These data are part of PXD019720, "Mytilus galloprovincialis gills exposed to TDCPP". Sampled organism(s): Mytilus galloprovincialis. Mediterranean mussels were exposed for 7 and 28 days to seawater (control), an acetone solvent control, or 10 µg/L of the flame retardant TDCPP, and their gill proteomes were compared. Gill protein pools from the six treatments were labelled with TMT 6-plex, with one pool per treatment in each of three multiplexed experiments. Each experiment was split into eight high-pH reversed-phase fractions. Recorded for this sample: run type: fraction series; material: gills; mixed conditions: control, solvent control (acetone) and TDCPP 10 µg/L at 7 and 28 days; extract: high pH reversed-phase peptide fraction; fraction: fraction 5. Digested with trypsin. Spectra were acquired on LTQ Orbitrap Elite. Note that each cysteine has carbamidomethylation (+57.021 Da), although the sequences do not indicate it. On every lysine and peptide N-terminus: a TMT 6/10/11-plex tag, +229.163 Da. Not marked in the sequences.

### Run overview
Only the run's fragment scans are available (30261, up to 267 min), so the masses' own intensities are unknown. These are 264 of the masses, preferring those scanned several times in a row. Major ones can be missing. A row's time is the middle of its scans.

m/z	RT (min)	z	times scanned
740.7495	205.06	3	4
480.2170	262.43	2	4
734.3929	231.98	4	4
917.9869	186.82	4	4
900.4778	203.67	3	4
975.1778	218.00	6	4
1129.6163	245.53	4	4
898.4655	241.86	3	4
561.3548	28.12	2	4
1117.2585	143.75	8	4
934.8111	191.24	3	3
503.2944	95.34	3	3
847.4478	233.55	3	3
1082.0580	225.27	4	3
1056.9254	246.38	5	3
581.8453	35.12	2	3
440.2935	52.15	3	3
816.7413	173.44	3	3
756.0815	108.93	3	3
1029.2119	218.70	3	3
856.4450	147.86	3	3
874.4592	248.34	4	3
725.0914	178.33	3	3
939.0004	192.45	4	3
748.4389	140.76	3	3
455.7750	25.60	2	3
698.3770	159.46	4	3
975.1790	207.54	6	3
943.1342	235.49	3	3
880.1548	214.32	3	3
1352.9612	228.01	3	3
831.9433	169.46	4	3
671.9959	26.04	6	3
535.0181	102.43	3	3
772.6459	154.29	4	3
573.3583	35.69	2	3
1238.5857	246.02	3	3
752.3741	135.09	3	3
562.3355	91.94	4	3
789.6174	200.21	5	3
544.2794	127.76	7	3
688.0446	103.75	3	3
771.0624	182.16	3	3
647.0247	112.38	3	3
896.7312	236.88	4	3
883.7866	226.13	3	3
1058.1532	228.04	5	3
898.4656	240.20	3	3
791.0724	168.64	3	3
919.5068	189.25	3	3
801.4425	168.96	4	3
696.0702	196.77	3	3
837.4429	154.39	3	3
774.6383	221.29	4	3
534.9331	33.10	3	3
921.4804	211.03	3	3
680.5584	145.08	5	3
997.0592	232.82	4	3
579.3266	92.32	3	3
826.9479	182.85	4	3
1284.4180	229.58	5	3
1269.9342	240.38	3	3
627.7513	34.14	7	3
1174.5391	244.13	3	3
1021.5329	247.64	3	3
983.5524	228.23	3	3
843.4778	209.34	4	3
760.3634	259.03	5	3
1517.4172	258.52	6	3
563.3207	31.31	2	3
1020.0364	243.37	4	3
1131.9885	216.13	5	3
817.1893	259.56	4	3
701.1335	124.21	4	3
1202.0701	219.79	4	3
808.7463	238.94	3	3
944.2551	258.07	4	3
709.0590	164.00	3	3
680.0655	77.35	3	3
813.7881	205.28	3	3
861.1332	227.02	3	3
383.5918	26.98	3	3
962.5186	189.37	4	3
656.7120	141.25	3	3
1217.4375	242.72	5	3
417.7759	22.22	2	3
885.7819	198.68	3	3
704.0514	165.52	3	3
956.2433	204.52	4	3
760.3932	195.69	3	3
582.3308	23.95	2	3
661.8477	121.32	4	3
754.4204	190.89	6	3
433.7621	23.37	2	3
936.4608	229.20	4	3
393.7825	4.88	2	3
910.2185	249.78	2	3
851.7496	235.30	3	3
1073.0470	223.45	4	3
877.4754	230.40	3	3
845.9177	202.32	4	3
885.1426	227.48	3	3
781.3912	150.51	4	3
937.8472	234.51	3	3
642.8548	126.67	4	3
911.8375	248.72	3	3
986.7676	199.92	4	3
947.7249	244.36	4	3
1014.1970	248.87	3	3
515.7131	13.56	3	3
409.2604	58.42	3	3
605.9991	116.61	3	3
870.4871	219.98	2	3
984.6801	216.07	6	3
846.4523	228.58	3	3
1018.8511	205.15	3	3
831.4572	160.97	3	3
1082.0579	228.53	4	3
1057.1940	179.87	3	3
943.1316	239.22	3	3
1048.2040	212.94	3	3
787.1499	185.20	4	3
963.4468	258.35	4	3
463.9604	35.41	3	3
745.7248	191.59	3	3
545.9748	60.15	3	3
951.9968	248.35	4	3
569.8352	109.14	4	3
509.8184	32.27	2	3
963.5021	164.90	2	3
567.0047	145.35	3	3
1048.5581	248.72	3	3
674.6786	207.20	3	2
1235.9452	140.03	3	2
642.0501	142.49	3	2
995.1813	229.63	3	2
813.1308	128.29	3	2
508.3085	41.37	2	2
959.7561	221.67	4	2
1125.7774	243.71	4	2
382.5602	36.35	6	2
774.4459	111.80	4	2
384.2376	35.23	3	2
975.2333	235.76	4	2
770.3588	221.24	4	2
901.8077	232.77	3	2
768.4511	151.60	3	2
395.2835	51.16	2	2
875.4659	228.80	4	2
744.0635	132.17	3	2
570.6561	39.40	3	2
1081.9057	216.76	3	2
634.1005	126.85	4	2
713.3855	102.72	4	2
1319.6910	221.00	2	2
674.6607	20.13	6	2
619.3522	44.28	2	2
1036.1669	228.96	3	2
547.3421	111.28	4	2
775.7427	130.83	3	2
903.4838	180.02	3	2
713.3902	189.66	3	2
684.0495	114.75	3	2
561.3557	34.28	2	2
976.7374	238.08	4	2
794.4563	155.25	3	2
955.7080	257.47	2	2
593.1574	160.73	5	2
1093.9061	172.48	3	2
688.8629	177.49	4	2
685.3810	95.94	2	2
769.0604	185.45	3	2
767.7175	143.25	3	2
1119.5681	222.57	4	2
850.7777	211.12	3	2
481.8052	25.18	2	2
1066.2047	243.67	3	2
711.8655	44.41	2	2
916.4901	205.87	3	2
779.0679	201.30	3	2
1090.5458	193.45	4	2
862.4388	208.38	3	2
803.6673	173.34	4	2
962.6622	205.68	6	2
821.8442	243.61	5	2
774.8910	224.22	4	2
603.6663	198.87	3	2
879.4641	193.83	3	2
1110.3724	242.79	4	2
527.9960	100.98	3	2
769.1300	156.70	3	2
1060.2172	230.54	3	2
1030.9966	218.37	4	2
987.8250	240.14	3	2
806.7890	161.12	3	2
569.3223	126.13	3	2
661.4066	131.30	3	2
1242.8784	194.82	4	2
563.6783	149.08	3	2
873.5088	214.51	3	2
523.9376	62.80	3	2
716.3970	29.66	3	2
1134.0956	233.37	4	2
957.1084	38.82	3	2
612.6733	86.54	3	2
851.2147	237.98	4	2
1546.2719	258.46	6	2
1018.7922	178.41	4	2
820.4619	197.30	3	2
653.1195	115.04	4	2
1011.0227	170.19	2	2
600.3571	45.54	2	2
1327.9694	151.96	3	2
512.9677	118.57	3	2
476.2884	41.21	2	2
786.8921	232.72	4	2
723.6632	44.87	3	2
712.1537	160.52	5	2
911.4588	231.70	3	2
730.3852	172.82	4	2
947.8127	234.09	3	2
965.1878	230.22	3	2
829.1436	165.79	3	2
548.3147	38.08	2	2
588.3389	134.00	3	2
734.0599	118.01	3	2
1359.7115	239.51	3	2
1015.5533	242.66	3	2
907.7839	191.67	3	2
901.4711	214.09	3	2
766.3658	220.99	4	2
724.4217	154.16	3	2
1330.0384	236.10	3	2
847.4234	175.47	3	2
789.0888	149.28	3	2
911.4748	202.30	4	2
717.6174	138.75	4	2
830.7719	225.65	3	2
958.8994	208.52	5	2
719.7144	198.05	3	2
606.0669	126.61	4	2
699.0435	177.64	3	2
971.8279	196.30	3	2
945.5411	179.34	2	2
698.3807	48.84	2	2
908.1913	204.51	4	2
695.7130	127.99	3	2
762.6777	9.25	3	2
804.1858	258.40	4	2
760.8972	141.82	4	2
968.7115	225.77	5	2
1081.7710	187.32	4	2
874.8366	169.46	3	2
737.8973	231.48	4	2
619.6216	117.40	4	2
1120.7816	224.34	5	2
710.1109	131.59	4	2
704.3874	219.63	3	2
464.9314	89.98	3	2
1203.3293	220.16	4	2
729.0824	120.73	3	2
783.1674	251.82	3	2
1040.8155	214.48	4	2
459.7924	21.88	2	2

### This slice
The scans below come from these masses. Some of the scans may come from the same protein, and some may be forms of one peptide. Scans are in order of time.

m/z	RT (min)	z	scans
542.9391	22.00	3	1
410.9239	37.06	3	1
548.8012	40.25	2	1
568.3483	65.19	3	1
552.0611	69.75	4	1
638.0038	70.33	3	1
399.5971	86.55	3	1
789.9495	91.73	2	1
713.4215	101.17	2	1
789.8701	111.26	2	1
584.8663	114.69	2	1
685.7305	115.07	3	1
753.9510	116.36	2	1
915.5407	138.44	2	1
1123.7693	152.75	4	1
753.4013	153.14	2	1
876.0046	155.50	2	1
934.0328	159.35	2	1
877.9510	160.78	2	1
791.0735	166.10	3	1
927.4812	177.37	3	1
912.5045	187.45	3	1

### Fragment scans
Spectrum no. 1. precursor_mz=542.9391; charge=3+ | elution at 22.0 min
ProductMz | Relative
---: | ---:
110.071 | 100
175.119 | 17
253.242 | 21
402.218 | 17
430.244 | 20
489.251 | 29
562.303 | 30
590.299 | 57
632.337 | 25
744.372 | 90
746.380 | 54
Peaks accounted for: 110.071 = Imm-H, 175.119 = y1, 402.218 = b2, 430.244 = y4, 489.251 = b3, 562.303 = a4, 590.299 = b4, 632.337 = y6, 744.372 = b6, 746.380 = y7
Ranked matches:
  GDSTPGHNTTPSAR [99%]
From: Splicing factor 3B subunit 1 (MGAL_10B092349B, A0A8B6BL43)

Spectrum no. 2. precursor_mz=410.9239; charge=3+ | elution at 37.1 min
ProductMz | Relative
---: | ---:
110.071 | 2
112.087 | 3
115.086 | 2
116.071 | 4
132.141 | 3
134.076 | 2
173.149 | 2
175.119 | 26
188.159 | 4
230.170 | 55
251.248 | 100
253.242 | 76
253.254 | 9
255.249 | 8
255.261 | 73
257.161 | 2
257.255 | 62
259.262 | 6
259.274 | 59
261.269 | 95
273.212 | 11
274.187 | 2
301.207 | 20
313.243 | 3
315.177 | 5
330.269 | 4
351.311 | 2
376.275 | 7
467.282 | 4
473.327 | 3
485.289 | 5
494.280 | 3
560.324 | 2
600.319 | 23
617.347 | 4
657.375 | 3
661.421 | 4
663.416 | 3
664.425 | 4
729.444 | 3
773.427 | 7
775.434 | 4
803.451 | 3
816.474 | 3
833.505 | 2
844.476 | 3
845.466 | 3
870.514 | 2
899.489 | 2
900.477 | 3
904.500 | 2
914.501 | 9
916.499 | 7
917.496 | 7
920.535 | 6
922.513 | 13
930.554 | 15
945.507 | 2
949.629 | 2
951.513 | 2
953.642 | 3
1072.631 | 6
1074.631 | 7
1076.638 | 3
Peaks accounted for: 112.087 = Imm-R-NH3, 175.119 = y1, 230.170 = tag ion, 257.161 = y2-NH3, 273.212 = a1, 274.187 = y2, 301.207 = b1, 467.282 = b3-H2O, 485.289 = b3, 600.319 = b4, 729.444 = y4-NH3, 816.474 = y5-NH3, 833.505 = y5, 930.554 = y6
Ranked matches:
  APSDKVR [90%]
From: DUF4476 domain-containing protein (MGAL_10B066560, A0A8B6H7A5)

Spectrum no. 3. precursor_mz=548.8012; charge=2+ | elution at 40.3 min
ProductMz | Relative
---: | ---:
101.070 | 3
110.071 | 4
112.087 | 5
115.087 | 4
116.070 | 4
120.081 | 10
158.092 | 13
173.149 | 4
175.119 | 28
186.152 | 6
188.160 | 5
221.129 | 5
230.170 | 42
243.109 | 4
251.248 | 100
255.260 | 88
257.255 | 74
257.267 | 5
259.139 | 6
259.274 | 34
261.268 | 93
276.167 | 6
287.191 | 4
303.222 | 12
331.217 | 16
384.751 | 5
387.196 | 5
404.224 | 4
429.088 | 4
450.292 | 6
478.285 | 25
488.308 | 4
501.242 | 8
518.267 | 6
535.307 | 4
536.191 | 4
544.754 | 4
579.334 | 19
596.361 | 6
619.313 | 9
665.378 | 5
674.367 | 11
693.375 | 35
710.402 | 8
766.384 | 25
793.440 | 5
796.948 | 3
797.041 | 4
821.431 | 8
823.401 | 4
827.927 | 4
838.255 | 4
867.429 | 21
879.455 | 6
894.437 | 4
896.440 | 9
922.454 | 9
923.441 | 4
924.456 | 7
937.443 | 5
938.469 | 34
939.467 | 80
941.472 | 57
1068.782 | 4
Peaks accounted for: 101.070 = Imm-Q, 112.087 = Imm-R-NH3, 120.081 = Imm-F, 158.092 = y1-NH3, 175.119 = y1, 230.170 = tag ion, 259.139 = y2-NH3, 276.167 = y2, 303.222 = a1, 331.217 = b1, 387.196 = y3-NH3, 404.224 = y3, 450.292 = a2, 478.285 = b2, 501.242 = y4-NH3, 518.267 = y4, 579.334 = b3, 619.313 = y5, 665.378 = a4, 693.375 = b4, 766.384 = y6, 793.440 = a5, 821.431 = b5
Ranked matches:
  TFTNQTR [99%]
From: Propionyl-CoA carboxylase alpha chain, mitochondrial (MGAL_10B025747, A0A8B6EHM7)

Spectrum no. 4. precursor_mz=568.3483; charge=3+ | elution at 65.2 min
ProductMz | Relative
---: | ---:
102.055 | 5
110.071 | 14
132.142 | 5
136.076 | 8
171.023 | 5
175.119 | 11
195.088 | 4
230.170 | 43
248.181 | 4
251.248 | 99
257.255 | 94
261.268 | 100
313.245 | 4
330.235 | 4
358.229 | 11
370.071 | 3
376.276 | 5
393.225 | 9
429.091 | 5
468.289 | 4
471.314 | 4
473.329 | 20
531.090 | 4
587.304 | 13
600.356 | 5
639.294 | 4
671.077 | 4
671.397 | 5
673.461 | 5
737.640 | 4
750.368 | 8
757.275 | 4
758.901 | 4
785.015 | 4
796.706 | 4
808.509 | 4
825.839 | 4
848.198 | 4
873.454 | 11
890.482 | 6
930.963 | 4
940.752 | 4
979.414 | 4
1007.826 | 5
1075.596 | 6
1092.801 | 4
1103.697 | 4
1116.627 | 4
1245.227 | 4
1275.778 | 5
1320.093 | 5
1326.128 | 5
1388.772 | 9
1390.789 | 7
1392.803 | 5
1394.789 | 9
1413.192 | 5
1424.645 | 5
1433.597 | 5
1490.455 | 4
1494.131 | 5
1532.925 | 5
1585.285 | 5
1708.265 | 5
Peaks accounted for: 102.055 = Imm-E, 230.170 = tag ion, 330.235 = a1, 358.229 = b1, 376.276 = y1, 471.314 = b2, 473.329 = y2, 600.356 = b3, 671.397 = b4, 873.454 = b6
Ranked matches:
  QLEASDKPK [90%]
From: V-type H+-transporting ATPase subunit H (MGAL_10B022895, A0A8B6BLE3)

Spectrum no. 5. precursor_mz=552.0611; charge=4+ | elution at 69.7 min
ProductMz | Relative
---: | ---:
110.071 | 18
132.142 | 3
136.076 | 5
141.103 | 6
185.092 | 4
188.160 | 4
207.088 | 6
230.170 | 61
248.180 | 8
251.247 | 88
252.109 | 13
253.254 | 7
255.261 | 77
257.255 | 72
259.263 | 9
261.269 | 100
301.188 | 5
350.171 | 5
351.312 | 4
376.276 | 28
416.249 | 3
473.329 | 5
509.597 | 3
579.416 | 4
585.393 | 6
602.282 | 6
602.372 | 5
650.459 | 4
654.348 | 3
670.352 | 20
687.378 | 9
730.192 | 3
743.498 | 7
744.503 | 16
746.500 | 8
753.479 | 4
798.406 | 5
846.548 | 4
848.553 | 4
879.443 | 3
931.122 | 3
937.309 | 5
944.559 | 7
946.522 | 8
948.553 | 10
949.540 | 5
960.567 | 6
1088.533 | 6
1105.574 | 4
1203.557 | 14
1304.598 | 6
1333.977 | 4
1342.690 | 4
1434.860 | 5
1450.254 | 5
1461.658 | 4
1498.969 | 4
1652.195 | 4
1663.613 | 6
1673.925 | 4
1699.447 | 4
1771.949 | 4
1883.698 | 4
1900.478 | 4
Peaks accounted for: 230.170 = tag ion, 376.276 = y1, 602.282 = b8²⁺, 670.352 = b3-NH3, 687.378 = b3, 798.406 = b4-NH3, 1088.533 = b7, 1203.557 = b8, 1304.598 = b9
Ranked matches:
  RWDQSADDTPAKK [90%]
From: Splicing factor 3B subunit 1 (MGAL_10B092349B, A0A8B6BL43)

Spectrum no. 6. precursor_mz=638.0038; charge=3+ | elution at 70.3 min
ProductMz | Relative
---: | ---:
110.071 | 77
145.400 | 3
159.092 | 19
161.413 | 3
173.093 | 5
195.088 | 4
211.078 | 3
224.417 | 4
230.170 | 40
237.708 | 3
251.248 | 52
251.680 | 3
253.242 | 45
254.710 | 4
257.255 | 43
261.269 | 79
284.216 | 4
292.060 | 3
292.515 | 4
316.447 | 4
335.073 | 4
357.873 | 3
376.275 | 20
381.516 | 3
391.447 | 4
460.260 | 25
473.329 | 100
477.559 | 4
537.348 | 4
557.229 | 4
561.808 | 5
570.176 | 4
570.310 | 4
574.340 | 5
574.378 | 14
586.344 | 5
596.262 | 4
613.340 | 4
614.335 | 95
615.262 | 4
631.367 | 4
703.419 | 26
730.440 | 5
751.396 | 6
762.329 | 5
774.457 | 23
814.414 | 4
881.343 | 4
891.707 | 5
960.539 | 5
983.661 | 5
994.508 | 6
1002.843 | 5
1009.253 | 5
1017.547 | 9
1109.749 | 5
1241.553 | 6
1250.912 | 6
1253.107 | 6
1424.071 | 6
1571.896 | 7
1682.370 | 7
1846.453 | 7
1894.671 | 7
Peaks accounted for: 110.071 = Imm-H, 159.092 = Imm-W, 195.088 = internal-GH, 230.170 = tag ion, 376.275 = y1, 460.260 = b2, 473.329 = y2, 574.378 = y3, 586.344 = a4, 614.335 = b4, 703.419 = y4, 751.396 = b5, 774.457 = y5, 960.539 = y6, 1017.547 = y7
Ranked matches:
  ETPGHGSGWAETPK [99%]
From: Splicing factor 3B subunit 1 (MGAL_10B092349B, A0A8B6BL43)

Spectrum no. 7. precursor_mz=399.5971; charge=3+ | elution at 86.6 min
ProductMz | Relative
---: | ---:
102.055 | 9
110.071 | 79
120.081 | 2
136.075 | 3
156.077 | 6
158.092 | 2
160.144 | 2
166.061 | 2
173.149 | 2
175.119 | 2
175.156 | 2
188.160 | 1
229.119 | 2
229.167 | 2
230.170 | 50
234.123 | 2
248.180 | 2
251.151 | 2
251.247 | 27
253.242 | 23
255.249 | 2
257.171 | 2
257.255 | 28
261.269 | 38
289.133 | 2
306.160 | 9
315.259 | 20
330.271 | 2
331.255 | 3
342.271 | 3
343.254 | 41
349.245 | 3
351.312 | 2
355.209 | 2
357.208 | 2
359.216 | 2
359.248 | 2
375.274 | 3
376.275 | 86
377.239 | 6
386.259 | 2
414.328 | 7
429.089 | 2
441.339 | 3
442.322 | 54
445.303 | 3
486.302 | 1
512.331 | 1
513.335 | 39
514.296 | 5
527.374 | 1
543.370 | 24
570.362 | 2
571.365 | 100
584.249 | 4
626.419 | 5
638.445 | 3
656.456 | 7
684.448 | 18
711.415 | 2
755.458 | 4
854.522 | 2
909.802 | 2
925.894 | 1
Peaks accounted for: 230.170 = tag ion, 315.259 = a1, 343.254 = b1, 359.248 = y1-NH3, 376.275 = y1, 414.328 = a2, 442.322 = b2, 755.458 = y5, 854.522 = y6
Ranked matches:
  IVPANPK [70%]
  none of these [30%]
From: B box-type domain-containing protein (MGAL_10B073039, A0A8B6E6Y8), if the peptide is right

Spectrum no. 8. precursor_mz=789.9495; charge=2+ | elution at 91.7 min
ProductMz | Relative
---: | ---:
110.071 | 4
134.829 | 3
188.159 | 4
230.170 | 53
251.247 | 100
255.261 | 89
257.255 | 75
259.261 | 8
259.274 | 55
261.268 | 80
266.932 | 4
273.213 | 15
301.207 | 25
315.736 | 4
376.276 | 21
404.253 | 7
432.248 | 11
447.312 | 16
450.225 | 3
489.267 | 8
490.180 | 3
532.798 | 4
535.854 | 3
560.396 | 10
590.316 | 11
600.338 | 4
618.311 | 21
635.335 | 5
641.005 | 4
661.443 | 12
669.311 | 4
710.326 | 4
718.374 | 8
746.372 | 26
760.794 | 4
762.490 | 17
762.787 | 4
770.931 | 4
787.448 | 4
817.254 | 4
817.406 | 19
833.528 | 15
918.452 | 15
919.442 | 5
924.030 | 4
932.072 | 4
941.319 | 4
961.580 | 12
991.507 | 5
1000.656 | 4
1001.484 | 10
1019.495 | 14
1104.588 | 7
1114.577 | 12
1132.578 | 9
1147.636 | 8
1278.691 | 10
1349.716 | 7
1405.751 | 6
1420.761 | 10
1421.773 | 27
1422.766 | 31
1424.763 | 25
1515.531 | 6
Peaks accounted for: 230.170 = tag ion, 273.213 = a1, 301.207 = b1, 376.276 = y1, 404.253 = a2, 432.248 = b2, 447.312 = y2, 489.267 = b3, 560.396 = y3, 590.316 = a4, 618.311 = b4, 661.443 = y4, 718.374 = a5, 746.372 = b5, 762.490 = y5, 817.406 = b6, 833.528 = y6, 918.452 = b7, 961.580 = y7, 991.507 = a8, 1001.484 = b8-H2O, 1019.495 = b8, 1104.588 = a9, 1114.577 = b9-H2O, 1132.578 = b9, 1278.691 = y10
Ranked matches:
  AMGEQATTLAK [99%]
From: Propionyl-CoA carboxylase alpha chain, mitochondrial (MGAL_10B025747, A0A8B6EHM7)

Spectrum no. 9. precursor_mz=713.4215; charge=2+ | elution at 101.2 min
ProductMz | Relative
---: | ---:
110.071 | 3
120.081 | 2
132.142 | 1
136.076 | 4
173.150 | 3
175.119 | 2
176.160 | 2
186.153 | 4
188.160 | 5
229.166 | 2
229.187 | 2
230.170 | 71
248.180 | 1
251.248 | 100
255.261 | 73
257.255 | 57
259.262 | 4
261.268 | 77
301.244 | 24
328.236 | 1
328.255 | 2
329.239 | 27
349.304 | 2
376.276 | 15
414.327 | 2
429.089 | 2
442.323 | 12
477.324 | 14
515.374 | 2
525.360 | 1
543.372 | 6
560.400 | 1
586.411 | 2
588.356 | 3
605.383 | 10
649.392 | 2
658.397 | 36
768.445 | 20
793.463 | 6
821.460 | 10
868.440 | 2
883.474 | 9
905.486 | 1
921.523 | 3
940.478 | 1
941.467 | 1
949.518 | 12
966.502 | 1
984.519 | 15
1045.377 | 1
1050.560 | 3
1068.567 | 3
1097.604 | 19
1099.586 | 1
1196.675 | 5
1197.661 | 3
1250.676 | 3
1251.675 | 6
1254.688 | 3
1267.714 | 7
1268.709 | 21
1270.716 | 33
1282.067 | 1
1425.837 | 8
Peaks accounted for: 136.076 = Imm-Y, 230.170 = tag ion, 301.244 = a1, 329.239 = b1, 376.276 = y1, 414.327 = a2, 442.323 = b2, 477.324 = y2, 515.374 = a3, 525.360 = b3-H2O, 543.372 = b3, 588.356 = y3-NH3, 605.383 = y3, 658.397 = b4, 768.445 = y4, 793.463 = a5, 821.460 = b5, 883.474 = y5, 921.523 = a6, 949.518 = b6, 966.502 = y6-H2O, 984.519 = y6, 1050.560 = b7, 1097.604 = y7, 1425.837 = prec
Ranked matches:
  VLTDYQTK [99%]
From: DUF4476 domain-containing protein (MGAL_10B066560, A0A8B6H7A5)

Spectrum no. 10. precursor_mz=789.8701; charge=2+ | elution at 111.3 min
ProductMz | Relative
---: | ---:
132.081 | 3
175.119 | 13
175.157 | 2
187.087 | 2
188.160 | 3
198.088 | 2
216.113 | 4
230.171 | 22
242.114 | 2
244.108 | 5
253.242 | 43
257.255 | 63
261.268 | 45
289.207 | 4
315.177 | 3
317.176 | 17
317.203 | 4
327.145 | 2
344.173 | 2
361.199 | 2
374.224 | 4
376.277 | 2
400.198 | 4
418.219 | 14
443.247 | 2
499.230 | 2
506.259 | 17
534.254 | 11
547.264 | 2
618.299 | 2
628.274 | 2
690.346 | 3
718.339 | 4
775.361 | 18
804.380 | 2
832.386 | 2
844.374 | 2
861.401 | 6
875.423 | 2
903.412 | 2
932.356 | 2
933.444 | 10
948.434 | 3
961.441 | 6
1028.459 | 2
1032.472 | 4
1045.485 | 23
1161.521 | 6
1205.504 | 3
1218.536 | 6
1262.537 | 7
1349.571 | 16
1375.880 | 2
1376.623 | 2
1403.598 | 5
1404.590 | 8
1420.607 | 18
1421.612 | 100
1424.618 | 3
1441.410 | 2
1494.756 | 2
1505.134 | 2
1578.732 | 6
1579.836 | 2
Peaks accounted for: nothing assigned
Ranked matches: unknown

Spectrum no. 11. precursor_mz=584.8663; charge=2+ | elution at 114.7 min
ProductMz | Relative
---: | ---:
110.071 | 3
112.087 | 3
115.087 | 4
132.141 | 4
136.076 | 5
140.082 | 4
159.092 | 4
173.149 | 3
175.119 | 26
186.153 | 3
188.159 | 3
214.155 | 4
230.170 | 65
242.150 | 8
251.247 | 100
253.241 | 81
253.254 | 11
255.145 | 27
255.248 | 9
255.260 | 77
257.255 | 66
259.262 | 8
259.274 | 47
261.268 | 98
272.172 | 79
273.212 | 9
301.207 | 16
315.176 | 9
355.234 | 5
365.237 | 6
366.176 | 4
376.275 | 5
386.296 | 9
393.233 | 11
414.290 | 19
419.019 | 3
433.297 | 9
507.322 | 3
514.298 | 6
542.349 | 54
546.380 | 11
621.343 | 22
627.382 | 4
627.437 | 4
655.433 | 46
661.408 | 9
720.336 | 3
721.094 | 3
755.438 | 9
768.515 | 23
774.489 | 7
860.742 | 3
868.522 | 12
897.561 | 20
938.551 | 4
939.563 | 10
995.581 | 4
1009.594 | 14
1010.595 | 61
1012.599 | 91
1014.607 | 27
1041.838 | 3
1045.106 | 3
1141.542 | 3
Peaks accounted for: 112.087 = Imm-R-NH3, 175.119 = y1, 230.170 = tag ion, 255.145 = y2-NH3, 272.172 = y2, 273.212 = a1, 301.207 = b1, 355.234 = internal-IQI, 386.296 = a2, 414.290 = b2, 514.298 = y4, 542.349 = b3, 627.382 = y5, 627.437 = a4, 655.433 = b4, 755.438 = y6, 768.515 = b5, 868.522 = y7, 897.561 = b6
Ranked matches:
  AIQILEPR [99%]
From: DUF4476 domain-containing protein (MGAL_10B066560, A0A8B6H7A5)

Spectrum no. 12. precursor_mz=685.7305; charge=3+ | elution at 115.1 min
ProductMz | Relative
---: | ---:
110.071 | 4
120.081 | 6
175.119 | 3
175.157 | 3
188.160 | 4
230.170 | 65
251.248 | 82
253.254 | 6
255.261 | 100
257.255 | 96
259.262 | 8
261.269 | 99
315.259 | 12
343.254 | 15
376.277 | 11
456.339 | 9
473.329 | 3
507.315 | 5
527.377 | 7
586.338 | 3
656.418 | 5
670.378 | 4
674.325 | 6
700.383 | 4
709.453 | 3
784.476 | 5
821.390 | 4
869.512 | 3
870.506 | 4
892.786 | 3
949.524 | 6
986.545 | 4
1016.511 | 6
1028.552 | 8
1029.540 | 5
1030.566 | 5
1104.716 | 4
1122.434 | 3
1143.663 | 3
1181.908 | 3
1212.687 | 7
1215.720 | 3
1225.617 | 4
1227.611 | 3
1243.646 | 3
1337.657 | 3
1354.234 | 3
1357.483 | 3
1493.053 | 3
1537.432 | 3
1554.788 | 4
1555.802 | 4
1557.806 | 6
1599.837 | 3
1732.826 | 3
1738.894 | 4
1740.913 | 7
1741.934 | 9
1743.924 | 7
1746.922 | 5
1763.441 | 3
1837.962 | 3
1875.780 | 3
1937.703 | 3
Peaks accounted for: 230.170 = tag ion, 315.259 = a1, 343.254 = b1, 376.277 = y1, 456.339 = b2, 507.315 = y2, 527.377 = b3, 656.418 = b4, 670.378 = y3, 700.383 = y7²⁺, 784.476 = b5, 1028.552 = b7, 1599.837 = y9
Ranked matches:
  ILAEQEDKYMK [90%]
From: RuvB-like helicase (MGAL_10B093938, A0A8B6CPS6)

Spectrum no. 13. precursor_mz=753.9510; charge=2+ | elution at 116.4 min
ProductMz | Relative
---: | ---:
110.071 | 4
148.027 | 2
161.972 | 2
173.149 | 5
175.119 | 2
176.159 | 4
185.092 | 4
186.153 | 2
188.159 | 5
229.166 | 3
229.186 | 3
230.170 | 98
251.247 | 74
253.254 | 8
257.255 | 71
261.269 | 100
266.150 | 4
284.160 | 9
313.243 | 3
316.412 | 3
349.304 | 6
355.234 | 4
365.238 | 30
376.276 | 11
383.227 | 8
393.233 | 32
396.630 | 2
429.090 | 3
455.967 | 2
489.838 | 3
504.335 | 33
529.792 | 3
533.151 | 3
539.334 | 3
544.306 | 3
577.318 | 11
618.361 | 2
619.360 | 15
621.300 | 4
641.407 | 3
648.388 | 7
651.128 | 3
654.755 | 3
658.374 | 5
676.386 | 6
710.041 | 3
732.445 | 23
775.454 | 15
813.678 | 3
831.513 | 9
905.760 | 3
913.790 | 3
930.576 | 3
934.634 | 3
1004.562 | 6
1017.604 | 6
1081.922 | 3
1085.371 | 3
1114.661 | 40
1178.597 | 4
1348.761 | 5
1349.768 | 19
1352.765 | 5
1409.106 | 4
Peaks accounted for: 230.170 = tag ion, 266.150 = internal-PSV-H2O, 284.160 = internal-PSV, 365.238 = a1, 376.276 = y1, 383.227 = internal-PSVV, 393.233 = b1, 504.335 = y2, 577.318 = b3, 619.360 = y3, 648.388 = a4, 658.374 = b4-H2O, 676.386 = b4, 732.445 = y4, 775.454 = b5, 831.513 = y5, 930.576 = y6, 1017.604 = y7, 1114.661 = y8
Ranked matches:
  YPSVVIDQK [99%]
From: Integrin alpha 9 (MGAL_10B013679, A0A8B6HJY6)

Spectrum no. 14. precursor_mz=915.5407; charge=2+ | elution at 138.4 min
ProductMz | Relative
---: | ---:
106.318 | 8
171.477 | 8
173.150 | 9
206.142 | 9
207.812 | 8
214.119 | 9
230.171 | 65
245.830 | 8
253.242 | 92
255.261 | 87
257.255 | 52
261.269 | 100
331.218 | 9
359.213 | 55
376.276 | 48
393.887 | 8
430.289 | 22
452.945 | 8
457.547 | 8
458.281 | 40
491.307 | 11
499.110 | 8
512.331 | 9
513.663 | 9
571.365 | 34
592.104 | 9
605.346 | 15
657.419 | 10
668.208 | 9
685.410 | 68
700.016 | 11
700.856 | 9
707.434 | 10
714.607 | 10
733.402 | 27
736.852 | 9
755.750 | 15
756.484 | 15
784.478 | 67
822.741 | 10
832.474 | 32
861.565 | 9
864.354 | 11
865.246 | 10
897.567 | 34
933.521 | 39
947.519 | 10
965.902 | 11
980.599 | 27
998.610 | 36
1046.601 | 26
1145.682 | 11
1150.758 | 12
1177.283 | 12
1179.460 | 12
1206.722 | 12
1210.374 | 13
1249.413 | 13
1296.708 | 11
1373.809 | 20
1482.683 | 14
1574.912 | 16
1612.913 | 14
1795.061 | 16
Peaks accounted for: 214.119 = internal-NV, 230.171 = tag ion, 331.218 = a1, 359.213 = b1, 376.276 = y1, 430.289 = a2, 458.281 = b2, 491.307 = y2, 571.365 = b3, 605.346 = y3, 657.419 = a4, 685.410 = b4, 733.402 = y4, 756.484 = a5, 784.478 = b5, 832.474 = y5, 897.567 = b6, 933.521 = y6, 980.599 = b7-H2O, 998.610 = b7, 1046.601 = y7, 1145.682 = y8
Ranked matches:
  EVLNVITVQNDK [99%]
From: DUF4476 domain-containing protein (MGAL_10B066560, A0A8B6H7A5)

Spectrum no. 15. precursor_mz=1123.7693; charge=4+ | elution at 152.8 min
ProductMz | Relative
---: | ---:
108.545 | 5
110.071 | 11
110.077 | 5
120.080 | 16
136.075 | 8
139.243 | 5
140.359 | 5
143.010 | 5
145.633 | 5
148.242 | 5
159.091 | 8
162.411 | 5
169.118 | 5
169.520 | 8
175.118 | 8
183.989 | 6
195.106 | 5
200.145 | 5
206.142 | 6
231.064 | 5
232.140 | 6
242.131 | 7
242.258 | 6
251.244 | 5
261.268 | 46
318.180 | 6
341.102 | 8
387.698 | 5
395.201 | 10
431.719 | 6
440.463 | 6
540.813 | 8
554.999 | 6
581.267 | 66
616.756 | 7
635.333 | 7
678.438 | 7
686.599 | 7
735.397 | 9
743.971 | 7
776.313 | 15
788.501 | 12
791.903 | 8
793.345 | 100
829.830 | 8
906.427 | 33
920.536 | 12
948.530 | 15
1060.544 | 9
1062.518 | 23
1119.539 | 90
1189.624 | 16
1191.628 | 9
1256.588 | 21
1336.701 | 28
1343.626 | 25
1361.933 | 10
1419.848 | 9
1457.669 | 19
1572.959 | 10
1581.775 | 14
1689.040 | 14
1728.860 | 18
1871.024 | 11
Peaks accounted for: 110.071 = Imm-H, 120.080 = Imm-F, 136.075 = Imm-Y, 159.091 = Imm-W, 175.118 = y1, 232.140 = y2, 318.180 = internal-GFI, 395.201 = y3, 581.267 = y5, 776.313 = y7-NH3, 788.501 = b4, 793.345 = y7, 906.427 = y8, 920.536 = a5, 948.530 = b5, 1062.518 = y10, 1119.539 = y11, 1189.624 = b8, 1256.588 = y12, 1336.701 = b9, 1343.626 = y13, 1457.669 = y14, 1728.860 = b13
Ranked matches:
  KGGSCPSGFSTGFIYWDDEDNANANSHGGVLPDGEYGR [90%]
From: a variant or close relative of Apextrin C-terminal domain-containing protein (AM593_05886, A0A3L5TUL4)

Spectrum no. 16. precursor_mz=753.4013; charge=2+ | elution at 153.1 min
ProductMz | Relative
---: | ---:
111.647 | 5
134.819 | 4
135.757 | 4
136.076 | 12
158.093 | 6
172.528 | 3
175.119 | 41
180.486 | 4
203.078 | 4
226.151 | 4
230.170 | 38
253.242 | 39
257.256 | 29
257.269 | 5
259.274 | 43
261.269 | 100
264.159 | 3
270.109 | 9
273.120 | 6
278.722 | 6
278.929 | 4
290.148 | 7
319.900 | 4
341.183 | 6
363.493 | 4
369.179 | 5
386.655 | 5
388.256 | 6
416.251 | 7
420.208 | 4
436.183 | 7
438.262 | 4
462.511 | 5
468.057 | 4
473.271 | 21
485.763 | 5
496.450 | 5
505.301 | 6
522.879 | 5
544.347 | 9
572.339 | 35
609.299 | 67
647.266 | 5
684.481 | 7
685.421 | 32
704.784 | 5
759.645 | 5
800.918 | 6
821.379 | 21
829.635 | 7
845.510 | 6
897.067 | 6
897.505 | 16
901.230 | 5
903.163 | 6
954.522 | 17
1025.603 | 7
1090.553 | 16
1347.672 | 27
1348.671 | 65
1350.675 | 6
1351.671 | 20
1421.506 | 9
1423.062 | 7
Peaks accounted for: 136.076 = Imm-Y, 158.093 = y1-NH3, 175.119 = y1, 230.170 = tag ion, 270.109 = internal-PDG, 273.120 = y2-NH3, 290.148 = y2, 369.179 = internal-PDGV, 388.256 = a1, 416.251 = b1, 436.183 = y3-NH3, 473.271 = b2, 544.347 = a3, 572.339 = b3, 609.299 = y5, 647.266 = internal-PDGVYD, 685.421 = b4, 821.379 = y7, 897.505 = b6, 954.522 = b7, 1090.553 = y10
Ranked matches:
  WGVLPDGVYDR [99%]
From: a variant or close relative of Apextrin C-terminal domain-containing protein (AM593_05886, A0A3L5TUL4)

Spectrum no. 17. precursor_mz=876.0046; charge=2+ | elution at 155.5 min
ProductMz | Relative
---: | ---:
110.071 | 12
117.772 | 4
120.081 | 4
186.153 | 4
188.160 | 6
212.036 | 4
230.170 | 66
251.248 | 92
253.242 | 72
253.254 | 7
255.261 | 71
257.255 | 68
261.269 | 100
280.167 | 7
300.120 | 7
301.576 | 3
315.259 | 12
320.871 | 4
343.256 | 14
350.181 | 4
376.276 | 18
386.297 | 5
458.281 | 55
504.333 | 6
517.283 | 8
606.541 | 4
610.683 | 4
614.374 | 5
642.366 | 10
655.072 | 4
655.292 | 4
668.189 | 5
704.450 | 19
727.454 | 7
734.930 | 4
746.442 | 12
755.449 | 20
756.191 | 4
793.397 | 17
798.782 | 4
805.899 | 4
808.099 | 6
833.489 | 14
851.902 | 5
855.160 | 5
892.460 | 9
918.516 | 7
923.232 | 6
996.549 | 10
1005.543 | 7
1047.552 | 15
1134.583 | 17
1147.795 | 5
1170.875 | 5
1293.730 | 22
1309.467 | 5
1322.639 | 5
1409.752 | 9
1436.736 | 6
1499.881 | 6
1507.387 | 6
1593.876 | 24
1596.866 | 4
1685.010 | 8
Peaks accounted for: 230.170 = tag ion, 300.120 = internal-DPS, 315.259 = a1, 343.256 = b1, 376.276 = y1, 458.281 = b2, 504.333 = y2, 614.374 = a4, 642.366 = b4, 704.450 = y4, 727.454 = a5, 755.449 = b5, 833.489 = y5, 918.516 = b6, 996.549 = y6, 1047.552 = b7, 1134.583 = b8, 1293.730 = y9
Ranked matches:
  LDPSIYESLQK [99%]
From: RuvB-like helicase (MGAL_10B093938, A0A8B6CPS6)
Further peaks fit a co-eluting peptide: SAEFEVLPICK (2+), giving 517.283 = b3, 746.442 = y4, 793.397 = b5, 892.460 = b6, 1005.543 = b7

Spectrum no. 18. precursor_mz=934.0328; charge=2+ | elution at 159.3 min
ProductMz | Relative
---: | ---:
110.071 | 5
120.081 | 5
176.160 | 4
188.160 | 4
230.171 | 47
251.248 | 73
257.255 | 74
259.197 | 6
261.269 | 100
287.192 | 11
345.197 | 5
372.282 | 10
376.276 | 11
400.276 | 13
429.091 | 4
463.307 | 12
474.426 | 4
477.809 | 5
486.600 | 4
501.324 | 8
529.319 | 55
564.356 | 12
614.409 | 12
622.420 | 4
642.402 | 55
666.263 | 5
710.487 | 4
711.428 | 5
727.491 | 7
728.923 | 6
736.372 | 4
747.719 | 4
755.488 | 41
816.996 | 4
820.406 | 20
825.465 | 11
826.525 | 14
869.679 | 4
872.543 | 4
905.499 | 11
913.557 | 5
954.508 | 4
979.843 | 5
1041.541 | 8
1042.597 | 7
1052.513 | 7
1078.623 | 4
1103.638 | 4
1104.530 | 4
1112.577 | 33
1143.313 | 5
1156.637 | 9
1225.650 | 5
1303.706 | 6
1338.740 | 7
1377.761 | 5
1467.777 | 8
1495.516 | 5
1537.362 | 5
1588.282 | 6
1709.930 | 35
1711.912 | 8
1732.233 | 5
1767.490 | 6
Peaks accounted for: 120.081 = Imm-F, 230.171 = tag ion, 259.197 = a1, 287.192 = b1, 372.282 = a2, 376.276 = y1, 400.276 = b2, 463.307 = y2, 501.324 = a3, 529.319 = b3, 564.356 = y3, 614.409 = a4, 642.402 = b4, 711.428 = y4, 727.491 = a5, 755.488 = b5, 825.465 = y5, 826.525 = b6, 913.557 = b7, 954.508 = y6, 1041.541 = y7, 1042.597 = b8, 1112.577 = y8, 1156.637 = b9, 1225.650 = y9, 1303.706 = b10, 1338.740 = y10, 1467.777 = y11
Ranked matches:
  GLELIASENFTSK [99%]
From: Glycine hydroxymethyltransferase (MGAL_10B012135, A0A8B6D5N5)

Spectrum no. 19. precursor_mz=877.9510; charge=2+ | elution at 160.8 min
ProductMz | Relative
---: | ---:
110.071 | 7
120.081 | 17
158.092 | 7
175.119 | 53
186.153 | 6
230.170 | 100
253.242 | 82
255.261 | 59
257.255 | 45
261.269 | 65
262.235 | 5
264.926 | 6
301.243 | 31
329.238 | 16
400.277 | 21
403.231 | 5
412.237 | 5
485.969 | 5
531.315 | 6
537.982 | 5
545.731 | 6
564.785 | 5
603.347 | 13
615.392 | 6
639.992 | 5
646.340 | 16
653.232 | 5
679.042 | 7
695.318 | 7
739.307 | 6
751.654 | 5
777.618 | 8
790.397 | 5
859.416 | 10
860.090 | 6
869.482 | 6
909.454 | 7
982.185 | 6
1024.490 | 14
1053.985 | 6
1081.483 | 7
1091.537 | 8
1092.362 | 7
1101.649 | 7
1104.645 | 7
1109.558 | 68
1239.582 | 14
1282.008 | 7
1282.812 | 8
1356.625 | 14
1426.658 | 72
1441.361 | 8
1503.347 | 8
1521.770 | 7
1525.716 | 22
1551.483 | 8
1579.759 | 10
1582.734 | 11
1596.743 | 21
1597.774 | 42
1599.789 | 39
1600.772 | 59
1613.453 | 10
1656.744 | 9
Peaks accounted for: 120.081 = Imm-F, 158.092 = y1-NH3, 175.119 = y1, 230.170 = tag ion, 301.243 = a1, 329.238 = b1, 400.277 = b2, 403.231 = y3, 531.315 = b3, 603.347 = y5, 646.340 = b4, 790.397 = b6, 859.416 = b7-H2O, 1024.490 = b8, 1091.537 = y10-H2O, 1109.558 = y10, 1239.582 = b10, 1426.658 = y13
Ranked matches:
  VAMDSGSFQSLLDR [99%]
From: DUF4476 domain-containing protein (MGAL_10B066560, A0A8B6H7A5)

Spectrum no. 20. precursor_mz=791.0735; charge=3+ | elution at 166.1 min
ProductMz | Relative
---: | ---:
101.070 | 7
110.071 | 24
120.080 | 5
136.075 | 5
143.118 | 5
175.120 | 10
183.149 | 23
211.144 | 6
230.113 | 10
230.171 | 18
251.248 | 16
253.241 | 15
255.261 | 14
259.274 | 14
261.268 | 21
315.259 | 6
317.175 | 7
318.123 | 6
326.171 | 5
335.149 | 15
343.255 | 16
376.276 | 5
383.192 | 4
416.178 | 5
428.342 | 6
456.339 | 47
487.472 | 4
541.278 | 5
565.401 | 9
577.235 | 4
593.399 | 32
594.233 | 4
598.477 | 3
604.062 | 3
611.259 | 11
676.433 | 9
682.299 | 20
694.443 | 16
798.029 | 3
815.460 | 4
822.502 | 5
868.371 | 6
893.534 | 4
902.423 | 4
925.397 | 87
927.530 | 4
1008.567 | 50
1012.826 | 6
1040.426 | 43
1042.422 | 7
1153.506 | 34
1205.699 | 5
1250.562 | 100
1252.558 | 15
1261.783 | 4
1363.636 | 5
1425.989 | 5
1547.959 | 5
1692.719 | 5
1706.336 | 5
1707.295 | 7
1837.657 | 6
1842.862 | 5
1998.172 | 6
Peaks accounted for: 101.070 = Imm-Q, 110.071 = Imm-H, 120.080 = Imm-F, 175.120 = y1, 183.149 = internal-IP-CO, 211.144 = internal-IP, 230.113 = internal-TQ, 230.171 = tag ion, 315.259 = a1, 318.123 = y2-NH3, 326.171 = internal-DIP, 335.149 = y2, 343.255 = b1, 383.192 = internal-PIDG, 416.178 = internal-TQAD, 428.342 = a2, 456.339 = b2, 565.401 = a3, 593.399 = b3, 594.233 = y4-NH3, 611.259 = y4, 676.433 = b4-H2O, 682.299 = y5, 694.443 = b4, 822.502 = b5, 868.371 = y6, 893.534 = b6, 925.397 = y7, 1008.567 = b7, 1040.426 = y8, 1153.506 = y9, 1250.562 = y10, 1363.636 = y11
Ranked matches:
  LLHTQADIPIDGWAFECR [99%]
From: a variant or close relative of Propionyl-CoA carboxylase alpha chain, mitochondrial (MGAL_10B025747, A0A8B6EHM7)

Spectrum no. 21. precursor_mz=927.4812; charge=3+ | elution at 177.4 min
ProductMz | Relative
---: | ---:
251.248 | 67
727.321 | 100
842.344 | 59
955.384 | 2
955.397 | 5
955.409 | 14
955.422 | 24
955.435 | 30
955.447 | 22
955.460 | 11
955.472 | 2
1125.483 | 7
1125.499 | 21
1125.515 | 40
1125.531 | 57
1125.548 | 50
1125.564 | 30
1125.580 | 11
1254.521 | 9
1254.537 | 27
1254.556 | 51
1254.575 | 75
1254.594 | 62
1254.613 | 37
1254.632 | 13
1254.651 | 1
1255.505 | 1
Peaks accounted for: 727.321 = y5, 842.344 = y6, 955.435 = y7, 1125.531 = y9, 1254.575 = y10
Ranked matches:
  LRPGELICGSTIEGILDQCTYR [60%]
  none of these [40%]
From: Doublecortin domain-containing protein (MGAL_10B034924, A0A8B6HHC7), if the peptide is right

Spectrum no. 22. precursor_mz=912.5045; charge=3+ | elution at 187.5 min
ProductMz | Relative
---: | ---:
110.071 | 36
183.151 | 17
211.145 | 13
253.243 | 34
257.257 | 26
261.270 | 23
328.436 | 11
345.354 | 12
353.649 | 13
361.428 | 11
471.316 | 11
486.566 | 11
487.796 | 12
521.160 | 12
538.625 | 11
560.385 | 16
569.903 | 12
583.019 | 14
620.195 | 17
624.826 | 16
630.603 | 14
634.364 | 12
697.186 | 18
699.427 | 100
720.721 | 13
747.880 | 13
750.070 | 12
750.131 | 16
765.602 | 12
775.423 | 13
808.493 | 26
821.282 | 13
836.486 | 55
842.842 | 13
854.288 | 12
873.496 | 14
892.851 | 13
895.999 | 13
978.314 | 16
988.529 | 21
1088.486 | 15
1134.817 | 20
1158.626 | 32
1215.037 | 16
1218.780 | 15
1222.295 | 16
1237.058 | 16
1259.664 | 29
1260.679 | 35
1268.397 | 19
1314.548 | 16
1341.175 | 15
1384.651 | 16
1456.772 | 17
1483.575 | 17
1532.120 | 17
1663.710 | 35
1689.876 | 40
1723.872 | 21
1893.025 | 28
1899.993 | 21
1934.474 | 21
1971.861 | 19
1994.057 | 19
Peaks accounted for: 110.071 = Imm-H, 471.316 = b2, 699.427 = b4, 836.486 = b5, 873.496 = y7, 988.529 = y8, 1158.626 = y10, 1259.664 = y11, 1689.876 = y15, 1899.993 = y17
Ranked matches:
  LQVEHPITESITGIDIVNQMIR [90%]
From: Propionyl-CoA carboxylase alpha chain, mitochondrial (MGAL_10B025747, A0A8B6EHM7)

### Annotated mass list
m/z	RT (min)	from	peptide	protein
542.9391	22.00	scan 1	GDSTPGHNTTPSAR	Splicing factor 3B subunit 1 (A0A8B6BL43)
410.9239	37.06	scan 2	APSDKVR	DUF4476 domain-containing protein (A0A8B6H7A5)
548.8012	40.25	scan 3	TFTNQTR	Propionyl-CoA carboxylase alpha chain, mitochondrial (A0A8B6EHM7)
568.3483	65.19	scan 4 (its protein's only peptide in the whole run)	QLEASDKPK	V-type H+-transporting ATPase subunit H (A0A8B6BLE3) (rests on one peptide)
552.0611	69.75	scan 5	RWDQSADDTPAKK	Splicing factor 3B subunit 1 (A0A8B6BL43)
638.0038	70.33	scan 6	ETPGHGSGWAETPK	Splicing factor 3B subunit 1 (A0A8B6BL43)
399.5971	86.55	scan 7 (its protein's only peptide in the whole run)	IVPANPK (uncertain)	B box-type domain-containing protein (A0A8B6E6Y8), if the peptide is right (rests on one peptide)
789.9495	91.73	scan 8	AMGEQATTLAK	Propionyl-CoA carboxylase alpha chain, mitochondrial (A0A8B6EHM7)
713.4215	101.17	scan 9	VLTDYQTK	DUF4476 domain-containing protein (A0A8B6H7A5)
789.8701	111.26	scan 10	unknown	-
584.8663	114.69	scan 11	AIQILEPR	DUF4476 domain-containing protein (A0A8B6H7A5)
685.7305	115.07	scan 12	ILAEQEDKYMK	RuvB-like helicase (A0A8B6CPS6)
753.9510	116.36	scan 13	YPSVVIDQK	Integrin alpha 9 (A0A8B6HJY6)
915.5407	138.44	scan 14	EVLNVITVQNDK	DUF4476 domain-containing protein (A0A8B6H7A5)
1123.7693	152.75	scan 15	KGGSCPSGFSTGFIYWDDEDNANANSHGGVLPDGEYGR	a variant or close relative of Apextrin C-terminal domain-containing protein (A0A3L5TUL4)
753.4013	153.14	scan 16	WGVLPDGVYDR	a variant or close relative of Apextrin C-terminal domain-containing protein (A0A3L5TUL4)
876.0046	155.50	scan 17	LDPSIYESLQK	RuvB-like helicase (A0A8B6CPS6)
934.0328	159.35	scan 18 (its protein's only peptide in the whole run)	GLELIASENFTSK	Glycine hydroxymethyltransferase (A0A8B6D5N5) (rests on one peptide)
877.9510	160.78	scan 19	VAMDSGSFQSLLDR	DUF4476 domain-containing protein (A0A8B6H7A5)
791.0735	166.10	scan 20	LLHTQADIPIDGWAFECR	a variant or close relative of Propionyl-CoA carboxylase alpha chain, mitochondrial (A0A8B6EHM7)
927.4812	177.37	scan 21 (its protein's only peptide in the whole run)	LRPGELICGSTIEGILDQCTYR (uncertain)	Doublecortin domain-containing protein (A0A8B6HHC7), if the peptide is right (rests on one peptide)
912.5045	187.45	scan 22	LQVEHPITESITGIDIVNQMIR	Propionyl-CoA carboxylase alpha chain, mitochondrial (A0A8B6EHM7)

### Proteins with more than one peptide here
- Scans 1, 5 and 6: 3 peptides of Splicing factor 3B subunit 1 (MGAL_10B092349B, A0A8B6BL43). These scans cover residues 200-212, 269-282 and 295-308 of its 1393 residues.
- Scans 2, 9, 11, 14 and 19: 5 peptides of DUF4476 domain-containing protein (MGAL_10B066560, A0A8B6H7A5). These scans cover residues 4-17, 53-67, 78-89 and 99-106 of its 258 residues.
- Scans 3, 8, 20 and 22: 4 peptides of Propionyl-CoA carboxylase alpha chain, mitochondrial (MGAL_10B025747, A0A8B6EHM7) or of its close relatives.
- Scans 12 and 17: 2 peptides of RuvB-like helicase (MGAL_10B093938, A0A8B6CPS6). These scans cover residues 172-182 and 446-456 of its 456 residues.
- Scans 15 and 16: 2 peptides of Apextrin C-terminal domain-containing protein (AM593_05886, A0A3L5TUL4) or of its close relatives.